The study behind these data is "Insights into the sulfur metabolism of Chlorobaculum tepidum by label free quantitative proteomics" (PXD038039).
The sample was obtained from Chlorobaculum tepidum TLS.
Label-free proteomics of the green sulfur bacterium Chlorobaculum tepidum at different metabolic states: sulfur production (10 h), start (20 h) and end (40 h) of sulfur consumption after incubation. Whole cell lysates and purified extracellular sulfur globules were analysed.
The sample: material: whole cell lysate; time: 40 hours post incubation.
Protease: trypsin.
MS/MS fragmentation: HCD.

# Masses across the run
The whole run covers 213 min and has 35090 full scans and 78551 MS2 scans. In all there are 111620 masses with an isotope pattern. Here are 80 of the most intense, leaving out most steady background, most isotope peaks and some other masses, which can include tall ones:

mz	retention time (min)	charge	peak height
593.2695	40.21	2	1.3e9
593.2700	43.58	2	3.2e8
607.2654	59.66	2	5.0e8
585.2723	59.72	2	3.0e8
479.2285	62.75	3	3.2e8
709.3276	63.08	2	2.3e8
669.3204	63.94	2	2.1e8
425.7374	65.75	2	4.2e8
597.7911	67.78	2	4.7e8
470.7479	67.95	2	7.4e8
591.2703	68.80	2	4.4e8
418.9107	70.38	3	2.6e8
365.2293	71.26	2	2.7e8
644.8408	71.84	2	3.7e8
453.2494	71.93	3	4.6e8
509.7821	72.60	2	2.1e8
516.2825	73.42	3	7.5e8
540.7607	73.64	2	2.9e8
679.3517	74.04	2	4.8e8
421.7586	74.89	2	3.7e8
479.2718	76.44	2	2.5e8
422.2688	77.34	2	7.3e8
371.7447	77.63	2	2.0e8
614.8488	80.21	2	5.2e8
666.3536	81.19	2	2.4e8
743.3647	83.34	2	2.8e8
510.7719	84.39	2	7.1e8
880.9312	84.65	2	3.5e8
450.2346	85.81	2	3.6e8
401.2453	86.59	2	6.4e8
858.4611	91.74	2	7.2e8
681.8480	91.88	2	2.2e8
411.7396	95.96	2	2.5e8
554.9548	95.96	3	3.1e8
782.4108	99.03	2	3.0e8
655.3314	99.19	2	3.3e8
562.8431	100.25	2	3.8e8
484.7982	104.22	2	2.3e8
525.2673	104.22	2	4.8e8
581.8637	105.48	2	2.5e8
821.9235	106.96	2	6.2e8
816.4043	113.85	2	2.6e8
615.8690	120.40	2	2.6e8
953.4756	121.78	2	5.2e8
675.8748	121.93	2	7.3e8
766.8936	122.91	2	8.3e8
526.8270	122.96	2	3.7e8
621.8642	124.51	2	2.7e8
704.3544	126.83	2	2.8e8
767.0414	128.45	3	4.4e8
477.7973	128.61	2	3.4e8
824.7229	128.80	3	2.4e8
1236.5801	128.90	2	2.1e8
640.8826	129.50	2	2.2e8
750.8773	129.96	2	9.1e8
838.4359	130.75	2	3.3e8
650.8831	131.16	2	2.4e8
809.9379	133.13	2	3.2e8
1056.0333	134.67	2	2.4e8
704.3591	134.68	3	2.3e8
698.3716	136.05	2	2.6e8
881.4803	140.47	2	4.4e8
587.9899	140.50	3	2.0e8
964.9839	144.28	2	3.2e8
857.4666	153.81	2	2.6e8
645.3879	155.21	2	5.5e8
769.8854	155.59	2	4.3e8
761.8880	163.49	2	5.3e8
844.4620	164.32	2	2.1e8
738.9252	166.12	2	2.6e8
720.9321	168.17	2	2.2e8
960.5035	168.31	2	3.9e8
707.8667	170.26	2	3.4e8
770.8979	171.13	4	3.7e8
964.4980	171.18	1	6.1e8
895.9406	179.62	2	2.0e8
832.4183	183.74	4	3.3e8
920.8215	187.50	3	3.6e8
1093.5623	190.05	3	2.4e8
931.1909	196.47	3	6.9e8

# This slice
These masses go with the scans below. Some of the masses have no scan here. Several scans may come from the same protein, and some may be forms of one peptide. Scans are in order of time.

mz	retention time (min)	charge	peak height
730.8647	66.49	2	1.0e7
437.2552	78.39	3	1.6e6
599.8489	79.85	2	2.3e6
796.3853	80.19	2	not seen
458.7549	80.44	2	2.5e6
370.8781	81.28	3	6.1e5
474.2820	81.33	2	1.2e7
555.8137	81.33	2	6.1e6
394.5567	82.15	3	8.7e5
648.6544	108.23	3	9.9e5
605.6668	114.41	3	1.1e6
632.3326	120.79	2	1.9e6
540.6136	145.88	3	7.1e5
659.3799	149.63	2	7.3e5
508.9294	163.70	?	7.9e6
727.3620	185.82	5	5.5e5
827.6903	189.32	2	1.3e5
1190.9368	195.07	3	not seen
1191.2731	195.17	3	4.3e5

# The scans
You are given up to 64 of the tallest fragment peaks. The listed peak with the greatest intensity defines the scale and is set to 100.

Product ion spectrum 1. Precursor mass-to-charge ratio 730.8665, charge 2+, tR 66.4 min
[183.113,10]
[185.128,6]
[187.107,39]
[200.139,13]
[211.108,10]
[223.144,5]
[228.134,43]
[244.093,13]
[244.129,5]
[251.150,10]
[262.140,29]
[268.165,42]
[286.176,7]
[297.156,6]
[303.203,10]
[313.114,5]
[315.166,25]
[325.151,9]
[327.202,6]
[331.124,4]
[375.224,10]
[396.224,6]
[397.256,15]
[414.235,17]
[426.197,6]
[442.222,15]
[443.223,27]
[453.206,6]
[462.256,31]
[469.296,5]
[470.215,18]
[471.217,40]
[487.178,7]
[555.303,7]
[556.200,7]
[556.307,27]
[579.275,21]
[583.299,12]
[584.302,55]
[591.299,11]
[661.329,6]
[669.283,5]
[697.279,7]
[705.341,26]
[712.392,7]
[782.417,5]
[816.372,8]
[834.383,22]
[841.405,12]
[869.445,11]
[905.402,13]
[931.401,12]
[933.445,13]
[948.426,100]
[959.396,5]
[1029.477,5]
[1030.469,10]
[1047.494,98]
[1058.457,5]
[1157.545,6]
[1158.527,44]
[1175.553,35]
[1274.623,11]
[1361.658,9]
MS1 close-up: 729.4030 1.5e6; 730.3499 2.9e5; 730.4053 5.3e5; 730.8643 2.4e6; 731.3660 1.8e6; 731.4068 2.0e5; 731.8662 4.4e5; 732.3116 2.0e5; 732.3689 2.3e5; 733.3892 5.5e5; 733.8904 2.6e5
Fragment annotation: 262.140 y2, 375.224 y3, 462.256 y4, 591.299 y5, 705.341 y6, 834.383 y7, 948.426 y8, 1047.494 y9, 1175.553 y10, 1274.623 y11, 1361.658 y12, 187.107 b2, 286.176 b3, 414.235 b4, 244.129 y2-H2O, 816.372 y7-H2O, 931.401 y8-NH3, 1029.477 y9-H2O, 1030.469 y9-NH3, 1157.545 y10-H2O, 1158.527 y10-NH3, 579.275 y10-H2O^2+, 268.165 b3-H2O, 396.224 b4-H2O, 200.139 int VQ-CO, 228.134 int VQ, 244.093 int NE, 297.156 int SVQ-H2O, 313.114 int NES-H2O, 315.166 int SVQ, 327.202 int VQV, 331.124 int NES, 471.217 int QVNE, 487.178 int NENE
Proposed peptide: VSVQVNENESIDK, probability 0.99

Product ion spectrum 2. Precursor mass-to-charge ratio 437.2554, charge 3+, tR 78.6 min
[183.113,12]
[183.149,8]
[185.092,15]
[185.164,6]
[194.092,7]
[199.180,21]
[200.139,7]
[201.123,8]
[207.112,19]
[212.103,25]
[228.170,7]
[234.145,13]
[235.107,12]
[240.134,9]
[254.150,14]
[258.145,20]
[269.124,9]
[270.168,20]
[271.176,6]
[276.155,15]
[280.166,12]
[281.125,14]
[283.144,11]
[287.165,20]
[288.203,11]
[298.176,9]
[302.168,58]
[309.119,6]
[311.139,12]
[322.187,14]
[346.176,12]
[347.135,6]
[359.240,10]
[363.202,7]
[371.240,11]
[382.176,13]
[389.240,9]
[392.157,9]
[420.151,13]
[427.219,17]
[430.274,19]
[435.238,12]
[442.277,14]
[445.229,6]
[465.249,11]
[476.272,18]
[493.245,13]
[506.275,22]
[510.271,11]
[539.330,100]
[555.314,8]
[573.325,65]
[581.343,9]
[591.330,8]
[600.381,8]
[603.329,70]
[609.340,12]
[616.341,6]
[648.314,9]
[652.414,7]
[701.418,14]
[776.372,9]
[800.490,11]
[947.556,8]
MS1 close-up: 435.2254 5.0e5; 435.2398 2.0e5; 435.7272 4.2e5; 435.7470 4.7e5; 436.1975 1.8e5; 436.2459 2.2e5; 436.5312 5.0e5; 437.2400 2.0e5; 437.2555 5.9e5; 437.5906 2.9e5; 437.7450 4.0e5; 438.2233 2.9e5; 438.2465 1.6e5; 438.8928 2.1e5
Fragment annotation: 276.155 y2, 389.240 y3, 476.272 y4, 573.325 y5, 287.165 y5^2+, 701.418 y6, 800.490 y7, 947.556 y8, 591.330 y10^2+, 200.139 b2, 363.202 b3, 510.271 b4, 609.340 b5, 258.145 y2-H2O, 555.314 y5-H2O, 183.113 b2-NH3, 346.176 b3-NH3, 493.245 b4-NH3, 581.343 a5, 280.166 int PSI-H2O, 298.176 int PSI, 382.176 int AYF, 427.219 int PSIE
Proposed peptide: KAYFVKPSIEK, probability 0.99

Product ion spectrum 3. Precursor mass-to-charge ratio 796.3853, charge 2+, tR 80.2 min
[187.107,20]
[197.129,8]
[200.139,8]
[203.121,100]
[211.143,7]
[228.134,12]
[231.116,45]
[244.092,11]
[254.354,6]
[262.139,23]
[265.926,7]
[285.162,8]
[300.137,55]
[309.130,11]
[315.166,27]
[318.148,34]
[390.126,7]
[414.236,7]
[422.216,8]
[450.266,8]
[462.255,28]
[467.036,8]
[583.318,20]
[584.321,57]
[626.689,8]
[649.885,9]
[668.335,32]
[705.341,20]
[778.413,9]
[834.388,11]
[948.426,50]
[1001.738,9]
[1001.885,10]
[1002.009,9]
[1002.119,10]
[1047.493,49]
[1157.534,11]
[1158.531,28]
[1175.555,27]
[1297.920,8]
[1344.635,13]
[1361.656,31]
Relative to scan 1, this peptide measures about 131.04 Da heavier. The peaks in common include scan 1's y2, y4, y6, y7, y8, y9, y10 and y12. Moved by the same mass: scan 1's b2 to 318.148 (b3 here).
Fragment annotation: 262.139 y2, 462.255 y4, 705.341 y6, 834.388 y7, 948.426 y8, 1047.493 y9, 1175.555 y10, 1361.656 y12, 231.116 b2, 318.148 b3, 1157.534 y10-H2O, 1158.531 y10-NH3, 1344.635 y12-NH3, 300.137 b3-H2O, 203.121 a2, 187.107 int VS, 200.139 int VQ-CO, 228.134 int VQ, 244.092 int NE, 315.166 int SVQ, 414.236 int VSVQ
Proposed peptide: MVSVQVNENESIDK, probability 0.99

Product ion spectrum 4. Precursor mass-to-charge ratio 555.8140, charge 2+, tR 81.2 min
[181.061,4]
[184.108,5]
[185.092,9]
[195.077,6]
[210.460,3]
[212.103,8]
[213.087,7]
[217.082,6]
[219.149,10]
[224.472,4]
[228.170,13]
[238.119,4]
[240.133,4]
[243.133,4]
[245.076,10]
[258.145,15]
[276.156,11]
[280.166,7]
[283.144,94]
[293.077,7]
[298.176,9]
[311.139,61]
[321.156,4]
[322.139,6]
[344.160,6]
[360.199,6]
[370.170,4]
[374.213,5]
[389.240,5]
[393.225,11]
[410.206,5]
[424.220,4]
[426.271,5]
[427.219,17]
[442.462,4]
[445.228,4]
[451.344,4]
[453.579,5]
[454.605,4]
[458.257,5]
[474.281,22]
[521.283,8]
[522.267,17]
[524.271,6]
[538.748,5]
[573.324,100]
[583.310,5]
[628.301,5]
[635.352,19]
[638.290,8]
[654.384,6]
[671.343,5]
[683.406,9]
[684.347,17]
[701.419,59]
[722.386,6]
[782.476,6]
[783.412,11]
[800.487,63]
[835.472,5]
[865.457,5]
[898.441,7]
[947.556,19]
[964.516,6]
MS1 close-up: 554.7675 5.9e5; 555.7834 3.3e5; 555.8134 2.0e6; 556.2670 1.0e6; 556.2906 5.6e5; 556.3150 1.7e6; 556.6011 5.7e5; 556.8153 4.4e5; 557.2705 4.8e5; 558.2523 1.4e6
Against scan 2, the neutral mass is about 199.13 Da lighter. Shared peaks include scan 2's y2, y3, y5, y6, y7 and y8. Moved by the same mass: that scan's b4 to 311.139 (b2 here), b5 to 410.206 (b3 here).
Fragment annotation: 276.156 y2, 389.240 y3, 573.324 y5, 701.419 y6, 800.487 y7, 947.556 y8, 474.281 y8^2+, 311.139 b2, 410.206 b3, 635.352 b5, 722.386 b6, 835.472 b7, 964.516 b8, 258.145 y2-H2O, 458.257 y4-H2O, 683.406 y6-H2O, 782.476 y7-H2O, 283.144 a2, 185.092 int PS, 228.170 int VK, 243.133 int IE, 280.166 int PSI-H2O, 298.176 int PSI, 426.271 int KPSI, 427.219 int PSIE
Proposed peptide: YFVKPSIEK, probability 0.99

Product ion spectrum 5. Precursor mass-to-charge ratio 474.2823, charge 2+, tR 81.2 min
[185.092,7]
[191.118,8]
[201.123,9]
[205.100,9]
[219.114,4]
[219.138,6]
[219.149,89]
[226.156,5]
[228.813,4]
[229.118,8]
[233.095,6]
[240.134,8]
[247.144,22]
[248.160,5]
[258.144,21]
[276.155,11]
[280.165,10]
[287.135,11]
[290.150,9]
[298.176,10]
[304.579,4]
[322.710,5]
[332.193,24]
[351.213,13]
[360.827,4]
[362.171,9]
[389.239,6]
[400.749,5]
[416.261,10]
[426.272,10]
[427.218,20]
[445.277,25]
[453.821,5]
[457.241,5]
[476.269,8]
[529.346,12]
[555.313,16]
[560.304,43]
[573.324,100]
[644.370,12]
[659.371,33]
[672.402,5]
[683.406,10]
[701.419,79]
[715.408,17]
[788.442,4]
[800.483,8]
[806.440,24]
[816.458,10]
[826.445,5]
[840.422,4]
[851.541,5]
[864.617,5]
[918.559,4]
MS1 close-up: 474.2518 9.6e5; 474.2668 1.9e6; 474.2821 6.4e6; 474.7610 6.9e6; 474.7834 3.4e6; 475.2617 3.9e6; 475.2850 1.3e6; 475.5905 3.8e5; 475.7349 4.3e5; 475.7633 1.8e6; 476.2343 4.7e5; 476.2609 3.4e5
Against scan 4, the neutral mass is about 163.06 Da lighter. The two peak together, so the shorter may have broken off the longer in the ion source. The peaks in common include that scan's y2, y3, y5, y6 and y7. Shifted by that mass: that scan's b3 to 247.144 (b2 here), b7 to 672.402 (b6 here).
Fragment annotation: 276.155 y2, 389.239 y3, 476.269 y4, 573.324 y5, 701.419 y6, 351.213 y6^2+, 800.483 y7, 400.749 y7^2+, 247.144 b2, 280.165 b5^2+, 672.402 b6, 258.144 y2-H2O, 555.313 y5-H2O, 683.406 y6-H2O, 219.149 a2, 185.092 int PS, 201.123 int SI, 226.156 int KP, 298.176 int PSI, 426.272 int KPSI, 427.218 int PSIE
Proposed peptide: FVKPSIEK, probability 0.99

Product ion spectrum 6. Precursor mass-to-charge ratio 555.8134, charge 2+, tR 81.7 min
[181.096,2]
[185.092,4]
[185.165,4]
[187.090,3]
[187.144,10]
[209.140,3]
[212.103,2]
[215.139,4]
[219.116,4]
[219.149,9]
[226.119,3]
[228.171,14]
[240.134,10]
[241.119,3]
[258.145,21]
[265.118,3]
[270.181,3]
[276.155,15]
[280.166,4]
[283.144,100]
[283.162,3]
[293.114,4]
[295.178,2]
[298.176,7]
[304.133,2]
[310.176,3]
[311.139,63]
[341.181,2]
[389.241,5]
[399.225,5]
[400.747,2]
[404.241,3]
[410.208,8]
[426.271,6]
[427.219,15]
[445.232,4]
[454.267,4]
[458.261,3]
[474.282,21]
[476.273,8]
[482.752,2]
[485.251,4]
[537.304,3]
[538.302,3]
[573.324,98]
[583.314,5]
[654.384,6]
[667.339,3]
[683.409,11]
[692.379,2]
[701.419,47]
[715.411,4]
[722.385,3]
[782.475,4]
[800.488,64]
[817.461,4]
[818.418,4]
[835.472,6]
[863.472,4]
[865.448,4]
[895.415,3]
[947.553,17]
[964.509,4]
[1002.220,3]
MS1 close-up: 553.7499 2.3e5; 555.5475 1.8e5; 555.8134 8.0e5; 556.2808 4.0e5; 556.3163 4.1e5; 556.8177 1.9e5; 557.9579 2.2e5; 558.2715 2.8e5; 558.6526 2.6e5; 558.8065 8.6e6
Same precursor as scan 4. The peaks in common include that scan's b8, y2, y3, y5, y6, y7, y8 and y8^2+.
Fragment annotation: 276.155 y2, 389.241 y3, 476.273 y4, 573.324 y5, 701.419 y6, 800.488 y7, 400.747 y7^2+, 947.553 y8, 474.282 y8^2+, 311.139 b2, 410.208 b3, 538.302 b4, 722.385 b6, 835.472 b7, 964.509 b8, 258.145 y2-H2O, 458.261 y4-H2O, 683.409 y6-H2O, 782.475 y7-H2O, 817.461 b7-H2O, 283.144 a2, 185.092 int PS, 228.171 int VK, 280.166 int PSI-H2O, 298.176 int PSI, 426.271 int KPSI, 427.219 int PSIE
Proposed peptide: YFVKPSIEK, probability 0.99

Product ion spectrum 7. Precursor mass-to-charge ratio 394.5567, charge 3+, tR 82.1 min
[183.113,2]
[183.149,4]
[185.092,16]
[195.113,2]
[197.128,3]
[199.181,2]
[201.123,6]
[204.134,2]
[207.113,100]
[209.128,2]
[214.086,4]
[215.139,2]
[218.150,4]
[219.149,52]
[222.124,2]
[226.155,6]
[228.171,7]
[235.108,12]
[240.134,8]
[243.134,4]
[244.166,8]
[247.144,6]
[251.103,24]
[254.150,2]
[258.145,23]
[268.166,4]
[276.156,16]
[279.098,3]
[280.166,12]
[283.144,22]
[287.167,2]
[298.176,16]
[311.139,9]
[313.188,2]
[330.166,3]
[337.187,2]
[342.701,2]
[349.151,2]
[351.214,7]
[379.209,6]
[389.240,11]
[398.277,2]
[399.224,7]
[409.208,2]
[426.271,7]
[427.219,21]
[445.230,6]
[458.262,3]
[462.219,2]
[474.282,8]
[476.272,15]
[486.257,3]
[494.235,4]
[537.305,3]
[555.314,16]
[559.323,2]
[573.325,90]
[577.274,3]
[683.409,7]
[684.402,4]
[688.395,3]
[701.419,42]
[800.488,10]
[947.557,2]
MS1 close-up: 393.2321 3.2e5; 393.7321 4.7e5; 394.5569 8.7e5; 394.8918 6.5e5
Relative to scan 4, the neutral mass is about 71.03 Da heavier. Shared peaks include scan 4's y2, y3, y5, y6, y7, y8 and y8^2+.
Fragment annotation: 276.156 y2, 389.240 y3, 476.272 y4, 573.325 y5, 287.167 y5^2+, 701.419 y6, 351.214 y6^2+, 800.488 y7, 947.557 y8, 474.282 y8^2+, 235.108 b2, 258.145 y2-H2O, 458.262 y4-H2O, 555.314 y5-H2O, 683.409 y6-H2O, 342.701 y6-NH3^2+, 207.113 a2, 183.113 int SI-H2O, 185.092 int PS, 201.123 int SI, 215.139 int IE-CO, 219.149 int FV-CO, 226.155 int KP, 228.171 int VK, 243.134 int IE, 247.144 int FV, 280.166 int PSI-H2O, 283.144 int YF-CO, 298.176 int PSI, 311.139 int YF, 313.188 int KPS, 330.166 int SIE, 426.271 int KPSI, 427.219 int PSIE
Proposed peptide: AYFVKPSIEK, probability 0.99

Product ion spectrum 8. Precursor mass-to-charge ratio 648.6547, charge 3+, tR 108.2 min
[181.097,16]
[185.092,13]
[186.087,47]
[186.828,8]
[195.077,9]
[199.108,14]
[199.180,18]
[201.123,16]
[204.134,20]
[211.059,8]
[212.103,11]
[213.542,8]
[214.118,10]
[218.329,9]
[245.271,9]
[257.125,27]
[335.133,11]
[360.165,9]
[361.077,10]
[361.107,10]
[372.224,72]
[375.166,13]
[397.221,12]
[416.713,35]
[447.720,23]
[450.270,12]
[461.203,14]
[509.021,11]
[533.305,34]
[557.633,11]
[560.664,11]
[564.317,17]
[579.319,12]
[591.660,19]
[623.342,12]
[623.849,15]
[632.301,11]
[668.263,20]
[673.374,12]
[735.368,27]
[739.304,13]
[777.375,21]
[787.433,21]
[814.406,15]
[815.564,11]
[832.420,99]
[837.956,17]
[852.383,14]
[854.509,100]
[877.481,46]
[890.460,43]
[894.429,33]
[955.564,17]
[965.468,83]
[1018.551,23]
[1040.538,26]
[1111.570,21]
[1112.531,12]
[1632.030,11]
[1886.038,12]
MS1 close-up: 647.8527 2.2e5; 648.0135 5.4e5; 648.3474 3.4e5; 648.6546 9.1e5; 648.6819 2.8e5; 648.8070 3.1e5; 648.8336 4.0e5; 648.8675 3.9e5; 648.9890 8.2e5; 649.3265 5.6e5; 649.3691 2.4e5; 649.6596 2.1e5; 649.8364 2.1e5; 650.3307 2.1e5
Fragment annotation: 204.134 y2, 372.224 y4, 735.368 y7, 832.420 y8, 416.713 y8^2+, 564.317 b5, 894.429 b8, 447.720 b8^2+, 965.468 b9, 1112.531 b10, 814.406 y8-H2O, 199.180 a2, 461.203 int PSFE
Proposed peptide: LIAHESENAFPSFEPAGK, probability 0.90
Probable co-eluting peptide: ANAYGQLEGFVK (2+, m/z 648.83): 186.087 b2, 257.125 b3, 450.270 y4, 877.481 y8, 1040.538 y9

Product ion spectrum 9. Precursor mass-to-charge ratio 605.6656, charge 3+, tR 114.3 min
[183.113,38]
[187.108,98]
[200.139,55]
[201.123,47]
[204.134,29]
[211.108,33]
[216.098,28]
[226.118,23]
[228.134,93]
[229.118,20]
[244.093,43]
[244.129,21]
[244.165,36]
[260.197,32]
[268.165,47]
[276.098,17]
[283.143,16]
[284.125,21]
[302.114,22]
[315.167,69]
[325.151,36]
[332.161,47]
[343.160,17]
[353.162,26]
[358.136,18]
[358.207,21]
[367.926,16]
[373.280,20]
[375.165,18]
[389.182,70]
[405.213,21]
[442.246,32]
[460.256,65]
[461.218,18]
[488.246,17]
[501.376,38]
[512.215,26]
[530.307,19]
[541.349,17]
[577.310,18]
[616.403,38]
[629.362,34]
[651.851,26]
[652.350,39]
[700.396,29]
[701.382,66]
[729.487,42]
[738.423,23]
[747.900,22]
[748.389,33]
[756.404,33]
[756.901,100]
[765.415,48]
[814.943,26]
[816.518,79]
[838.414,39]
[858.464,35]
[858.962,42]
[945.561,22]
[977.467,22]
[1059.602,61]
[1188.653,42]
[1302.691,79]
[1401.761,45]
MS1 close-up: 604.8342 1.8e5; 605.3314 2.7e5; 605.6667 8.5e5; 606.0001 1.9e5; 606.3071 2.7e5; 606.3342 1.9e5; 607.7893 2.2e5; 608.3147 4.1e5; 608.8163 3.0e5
Relative to scan 1, this peptide measures about 354.26 Da heavier. Recurring here: that scan's b2. Moved by the same mass: that scan's y2 to 616.403 (y5 here), y3 to 729.487 (y6 here), y4 to 816.518 (y7 here), y5 to 945.561 (y8 here), y6 to 1059.602 (y9 here).
Fragment annotation: 260.197 y2, 373.280 y3, 501.376 y4, 616.403 y5, 729.487 y6, 816.518 y7, 945.561 y8, 1059.602 y9, 530.307 y9^2+, 1188.653 y10, 1302.691 y11, 651.851 y11^2+, 1401.761 y12, 701.382 y12^2+, 765.415 y13^2+, 814.943 y14^2+, 858.464 y15^2+, 187.108 b2, 756.404 y13-H2O^2+, 756.901 y13-NH3^2+, 268.165 b3-H2O, 183.113 int SI-H2O, 200.139 int VQ-CO, 201.123 int SI, 216.098 int NE-CO, 228.134 int VQ, 229.118 int ID, 244.093 int NE, 244.129 int DK, 315.167 int SVQ, 325.151 int VNE-H2O, 343.160 int VNE, 358.136 int NEN, 652.350 y11^2+ 13C, 858.962 y15^2+ 13C
Proposed peptide: VSVQVNENESIDKLLK, probability 0.99

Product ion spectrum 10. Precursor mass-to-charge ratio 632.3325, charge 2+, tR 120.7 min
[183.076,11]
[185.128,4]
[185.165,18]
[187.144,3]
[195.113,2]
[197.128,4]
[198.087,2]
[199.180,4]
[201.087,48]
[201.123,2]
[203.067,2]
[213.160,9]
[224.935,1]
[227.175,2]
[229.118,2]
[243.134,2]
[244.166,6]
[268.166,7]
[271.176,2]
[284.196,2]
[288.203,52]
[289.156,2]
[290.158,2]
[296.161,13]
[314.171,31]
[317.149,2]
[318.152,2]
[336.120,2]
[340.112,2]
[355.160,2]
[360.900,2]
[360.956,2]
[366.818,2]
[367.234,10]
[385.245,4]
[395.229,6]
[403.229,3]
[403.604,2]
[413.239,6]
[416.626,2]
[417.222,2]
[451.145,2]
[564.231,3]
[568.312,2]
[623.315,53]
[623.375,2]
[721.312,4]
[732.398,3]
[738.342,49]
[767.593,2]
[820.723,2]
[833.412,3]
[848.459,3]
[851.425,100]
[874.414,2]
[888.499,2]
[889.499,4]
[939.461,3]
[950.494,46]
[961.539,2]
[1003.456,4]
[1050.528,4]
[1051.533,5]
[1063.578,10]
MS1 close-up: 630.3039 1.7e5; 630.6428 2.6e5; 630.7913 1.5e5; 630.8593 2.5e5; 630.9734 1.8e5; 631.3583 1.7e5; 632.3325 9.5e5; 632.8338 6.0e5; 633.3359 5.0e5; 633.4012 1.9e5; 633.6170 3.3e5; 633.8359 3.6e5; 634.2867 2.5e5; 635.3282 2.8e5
Fragment annotation: 288.203 y2, 403.229 y3, 623.315 y5, 738.342 y6, 851.425 y7, 950.494 y8, 1063.578 y9, 201.087 b2, 314.171 b3, 413.239 b4, 271.176 y2-NH3, 721.312 y6-NH3, 833.412 y7-H2O, 183.076 b2-H2O, 296.161 b3-H2O, 395.229 b4-H2O, 385.245 a4, 185.128 int AL, 185.165 int LV-CO, 201.123 int LD-CO, 213.160 int LV, 229.118 int LD, 284.196 int ALV, 336.120 int DGY, 451.145 int DGYD
Proposed peptide: EALVLDGYDLR, probability 0.99

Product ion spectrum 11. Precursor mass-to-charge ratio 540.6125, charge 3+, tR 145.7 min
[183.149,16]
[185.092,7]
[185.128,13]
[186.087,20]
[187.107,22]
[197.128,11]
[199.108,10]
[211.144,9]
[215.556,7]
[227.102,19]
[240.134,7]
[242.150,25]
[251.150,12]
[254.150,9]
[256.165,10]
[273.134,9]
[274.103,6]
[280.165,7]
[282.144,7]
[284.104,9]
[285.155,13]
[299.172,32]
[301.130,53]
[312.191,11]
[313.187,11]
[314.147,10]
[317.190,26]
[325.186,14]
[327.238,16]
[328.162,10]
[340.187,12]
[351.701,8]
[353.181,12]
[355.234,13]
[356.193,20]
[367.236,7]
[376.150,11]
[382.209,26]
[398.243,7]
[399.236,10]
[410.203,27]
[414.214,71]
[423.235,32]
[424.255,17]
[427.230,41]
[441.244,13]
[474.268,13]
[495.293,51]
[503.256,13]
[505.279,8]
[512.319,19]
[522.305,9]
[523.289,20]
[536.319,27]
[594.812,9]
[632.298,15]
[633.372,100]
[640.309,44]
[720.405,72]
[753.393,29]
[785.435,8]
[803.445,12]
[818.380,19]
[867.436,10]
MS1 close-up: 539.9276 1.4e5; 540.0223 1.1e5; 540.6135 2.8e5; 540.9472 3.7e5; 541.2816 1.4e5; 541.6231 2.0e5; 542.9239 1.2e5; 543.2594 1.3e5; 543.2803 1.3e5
Fragment annotation: 423.235 y3, 536.319 y4, 633.372 y5, 317.190 y5^2+, 720.405 y6, 867.436 y7, 301.130 b2, 414.214 b3, 640.309 b5, 753.393 b6, 351.701 y6-H2O^2+, 803.445 y7-CH4SO, 594.812 y10-H2O^2+, 273.134 a2, 312.191 int PLT, 340.187 int LPE
Proposed peptide: YHLPELM(ox)SPLTFR, probability 0.99

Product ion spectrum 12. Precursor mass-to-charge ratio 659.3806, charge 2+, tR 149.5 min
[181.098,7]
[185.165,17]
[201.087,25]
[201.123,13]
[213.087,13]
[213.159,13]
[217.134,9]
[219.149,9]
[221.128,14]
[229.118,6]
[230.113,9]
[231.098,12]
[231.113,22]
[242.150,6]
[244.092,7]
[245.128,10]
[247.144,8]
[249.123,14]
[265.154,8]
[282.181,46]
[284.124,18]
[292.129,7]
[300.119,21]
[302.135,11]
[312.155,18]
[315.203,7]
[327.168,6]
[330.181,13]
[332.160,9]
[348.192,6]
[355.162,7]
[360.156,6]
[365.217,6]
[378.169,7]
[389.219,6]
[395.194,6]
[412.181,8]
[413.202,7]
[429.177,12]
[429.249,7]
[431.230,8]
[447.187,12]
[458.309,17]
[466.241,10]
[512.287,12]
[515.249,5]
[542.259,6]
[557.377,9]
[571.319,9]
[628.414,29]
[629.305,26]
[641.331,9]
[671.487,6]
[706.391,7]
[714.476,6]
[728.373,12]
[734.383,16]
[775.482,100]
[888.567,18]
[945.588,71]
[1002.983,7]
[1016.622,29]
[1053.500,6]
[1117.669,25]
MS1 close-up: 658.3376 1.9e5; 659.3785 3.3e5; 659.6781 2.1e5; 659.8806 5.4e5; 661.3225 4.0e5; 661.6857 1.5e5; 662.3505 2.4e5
Fragment annotation: 458.309 y4, 557.377 y5, 628.414 y6, 775.482 y7, 888.567 y8, 945.588 y9, 1016.622 y10, 1117.669 y11, 201.087 b2, 302.135 b3, 284.124 b3-H2O, 355.162 b4-H2O, 412.181 b5-H2O, 185.165 int LV-CO, 213.087 int ET-H2O, 213.159 int LV, 230.113 int TAG, 231.098 int ET, 242.150 int AGI, 389.219 int AGIF
Proposed peptide: AETAGIFAVALVR, probability 0.99

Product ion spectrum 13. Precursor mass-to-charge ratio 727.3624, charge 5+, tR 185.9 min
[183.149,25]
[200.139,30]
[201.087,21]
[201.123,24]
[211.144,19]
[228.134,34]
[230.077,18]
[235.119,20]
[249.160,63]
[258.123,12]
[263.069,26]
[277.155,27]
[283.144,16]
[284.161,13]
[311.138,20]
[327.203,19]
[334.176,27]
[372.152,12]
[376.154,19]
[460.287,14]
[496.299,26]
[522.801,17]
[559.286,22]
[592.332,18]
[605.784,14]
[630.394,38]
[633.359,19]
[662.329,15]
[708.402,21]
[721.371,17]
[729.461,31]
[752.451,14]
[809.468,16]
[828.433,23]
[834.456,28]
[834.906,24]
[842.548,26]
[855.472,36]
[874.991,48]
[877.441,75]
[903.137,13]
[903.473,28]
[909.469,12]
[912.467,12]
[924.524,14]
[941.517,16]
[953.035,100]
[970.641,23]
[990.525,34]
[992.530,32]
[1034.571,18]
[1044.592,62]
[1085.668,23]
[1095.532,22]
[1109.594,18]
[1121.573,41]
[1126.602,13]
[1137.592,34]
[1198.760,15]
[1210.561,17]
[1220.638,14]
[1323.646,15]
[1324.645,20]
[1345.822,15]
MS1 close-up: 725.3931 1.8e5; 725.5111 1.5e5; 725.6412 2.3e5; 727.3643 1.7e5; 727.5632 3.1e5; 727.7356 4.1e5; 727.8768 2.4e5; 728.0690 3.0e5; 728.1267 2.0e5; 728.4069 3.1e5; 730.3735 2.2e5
Fragment annotation: 496.299 y4, 633.359 y5, 909.469 y7, 1095.532 y9, 1210.561 y10, 605.784 y10^2+, 1323.646 y11, 662.329 y11^2+, 263.069 b2, 376.154 b3, 1324.645 y11 13C
Proposed peptide: M(ox)DLFYVLPHQLDLEHAWAIIDGEEFHHLAR via the M+1 peak, probability 0.90

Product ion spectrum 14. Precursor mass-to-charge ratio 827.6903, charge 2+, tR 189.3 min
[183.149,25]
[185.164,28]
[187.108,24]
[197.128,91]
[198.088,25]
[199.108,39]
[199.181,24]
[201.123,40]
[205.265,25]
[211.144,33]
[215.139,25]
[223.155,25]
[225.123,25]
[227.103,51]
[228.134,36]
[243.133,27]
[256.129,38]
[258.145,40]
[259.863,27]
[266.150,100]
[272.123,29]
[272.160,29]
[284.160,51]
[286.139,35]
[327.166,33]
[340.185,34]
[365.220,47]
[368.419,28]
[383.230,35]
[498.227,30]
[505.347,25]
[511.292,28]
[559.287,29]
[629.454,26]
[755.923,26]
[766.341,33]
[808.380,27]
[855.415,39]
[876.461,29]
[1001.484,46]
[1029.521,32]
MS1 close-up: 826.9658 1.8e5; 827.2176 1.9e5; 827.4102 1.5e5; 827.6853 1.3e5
Fragment annotation: none
Proposed peptide: unassigned

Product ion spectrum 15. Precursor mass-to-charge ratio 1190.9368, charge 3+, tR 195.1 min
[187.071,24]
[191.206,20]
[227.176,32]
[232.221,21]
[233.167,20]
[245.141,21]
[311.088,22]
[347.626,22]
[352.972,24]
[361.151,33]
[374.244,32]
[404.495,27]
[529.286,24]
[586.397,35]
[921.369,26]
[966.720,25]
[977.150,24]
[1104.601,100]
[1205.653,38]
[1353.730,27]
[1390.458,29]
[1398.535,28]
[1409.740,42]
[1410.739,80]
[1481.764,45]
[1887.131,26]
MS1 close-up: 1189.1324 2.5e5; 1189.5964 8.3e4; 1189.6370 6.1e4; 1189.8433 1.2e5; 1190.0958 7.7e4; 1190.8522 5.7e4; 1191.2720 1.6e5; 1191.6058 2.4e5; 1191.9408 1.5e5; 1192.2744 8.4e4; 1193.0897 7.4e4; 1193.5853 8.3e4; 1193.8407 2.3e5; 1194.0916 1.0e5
Fragment annotation: 1104.601 y10, 1205.653 y11, 1409.740 y13, 227.176 b2, 374.244 b3, 586.397 b5
Proposed peptide: ILFLVGGEGGFTDAEVADAVEAGFTPLSFGESVLR, probability 0.60; or another sequence or form, probability 0.40

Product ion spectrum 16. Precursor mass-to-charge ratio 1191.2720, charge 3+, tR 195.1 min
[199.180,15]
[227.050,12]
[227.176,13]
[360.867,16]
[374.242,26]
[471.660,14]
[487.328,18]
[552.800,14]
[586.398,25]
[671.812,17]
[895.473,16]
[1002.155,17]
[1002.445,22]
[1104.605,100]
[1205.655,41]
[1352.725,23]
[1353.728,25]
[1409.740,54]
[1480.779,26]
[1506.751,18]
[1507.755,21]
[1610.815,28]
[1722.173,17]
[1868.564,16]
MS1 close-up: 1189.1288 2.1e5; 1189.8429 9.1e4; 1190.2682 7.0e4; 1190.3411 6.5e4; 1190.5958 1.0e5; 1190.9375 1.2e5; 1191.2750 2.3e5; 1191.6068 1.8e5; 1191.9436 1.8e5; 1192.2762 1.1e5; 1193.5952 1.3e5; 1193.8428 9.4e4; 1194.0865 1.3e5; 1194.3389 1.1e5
Fragment annotation: 1104.605 y10, 1205.655 y11, 1352.725 y12, 1409.740 y13, 1480.779 y14, 227.176 b2, 374.242 b3, 487.328 b4, 586.398 b5, 1506.751 b15, 199.180 a2, 1353.728 y12 13C, 1507.755 b15 13C
Proposed peptide: ILFLVGGEGGFTDAEVADAVEAGFTPLSFGESVLR via the M+1 peak, probability 0.90

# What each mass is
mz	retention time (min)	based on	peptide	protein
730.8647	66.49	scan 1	VSVQVNENESIDK	rpsU
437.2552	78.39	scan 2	KAYFVKPSIEK	rpsU
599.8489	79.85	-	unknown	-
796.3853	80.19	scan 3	MVSVQVNENESIDK	rpsU
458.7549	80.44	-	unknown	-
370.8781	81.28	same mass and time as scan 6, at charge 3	YFVKPSIEK	rpsU
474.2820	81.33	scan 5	FVKPSIEK	rpsU
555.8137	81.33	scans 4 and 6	YFVKPSIEK	rpsU
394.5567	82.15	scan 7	AYFVKPSIEK	rpsU
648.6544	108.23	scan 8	LIAHESENAFPSFEPAGK	Ribosomal RNA small subunit methyltransferase E (Q8KAZ3)
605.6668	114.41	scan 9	VSVQVNENESIDKLLK	rpsU
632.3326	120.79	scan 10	EALVLDGYDLR	Ribosomal RNA small subunit methyltransferase E (Q8KAZ3)
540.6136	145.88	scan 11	YHLPELM(ox)SPLTFR	Ribosomal RNA small subunit methyltransferase E (Q8KAZ3)
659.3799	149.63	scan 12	AETAGIFAVALVR	Ribosomal RNA small subunit methyltransferase E (Q8KAZ3)
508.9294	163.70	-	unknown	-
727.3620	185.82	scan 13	M(ox)DLFYVLPHQLDLEHAWAIIDGEEFHHLAR via the M+1 peak	Ribosomal RNA small subunit methyltransferase E (Q8KAZ3)
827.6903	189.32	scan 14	unknown	-
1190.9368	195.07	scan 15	ILFLVGGEGGFTDAEVADAVEAGFTPLSFGESVLR (uncertain)	Ribosomal RNA small subunit methyltransferase E (Q8KAZ3), if the peptide is right
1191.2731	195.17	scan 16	ILFLVGGEGGFTDAEVADAVEAGFTPLSFGESVLR via the M+1 peak	Ribosomal RNA small subunit methyltransferase E (Q8KAZ3)

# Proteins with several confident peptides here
- Scans 1, 2, 3, 4, 5, 6, 7 and 9: 7 peptides of Small ribosomal subunit protein bS21 (rpsU, Q8KB70). These scans cover residues 1-17 and 35-45 of its 65 residues.
- Scans 8, 10, 11, 12, 13 and 16: 6 peptides of Ribosomal RNA small subunit methyltransferase E (CT2005, Q8KAZ3). These scans cover residues 1-30, 145-186 and 188-235 of its 248 residues. Scan 15 may belong here too.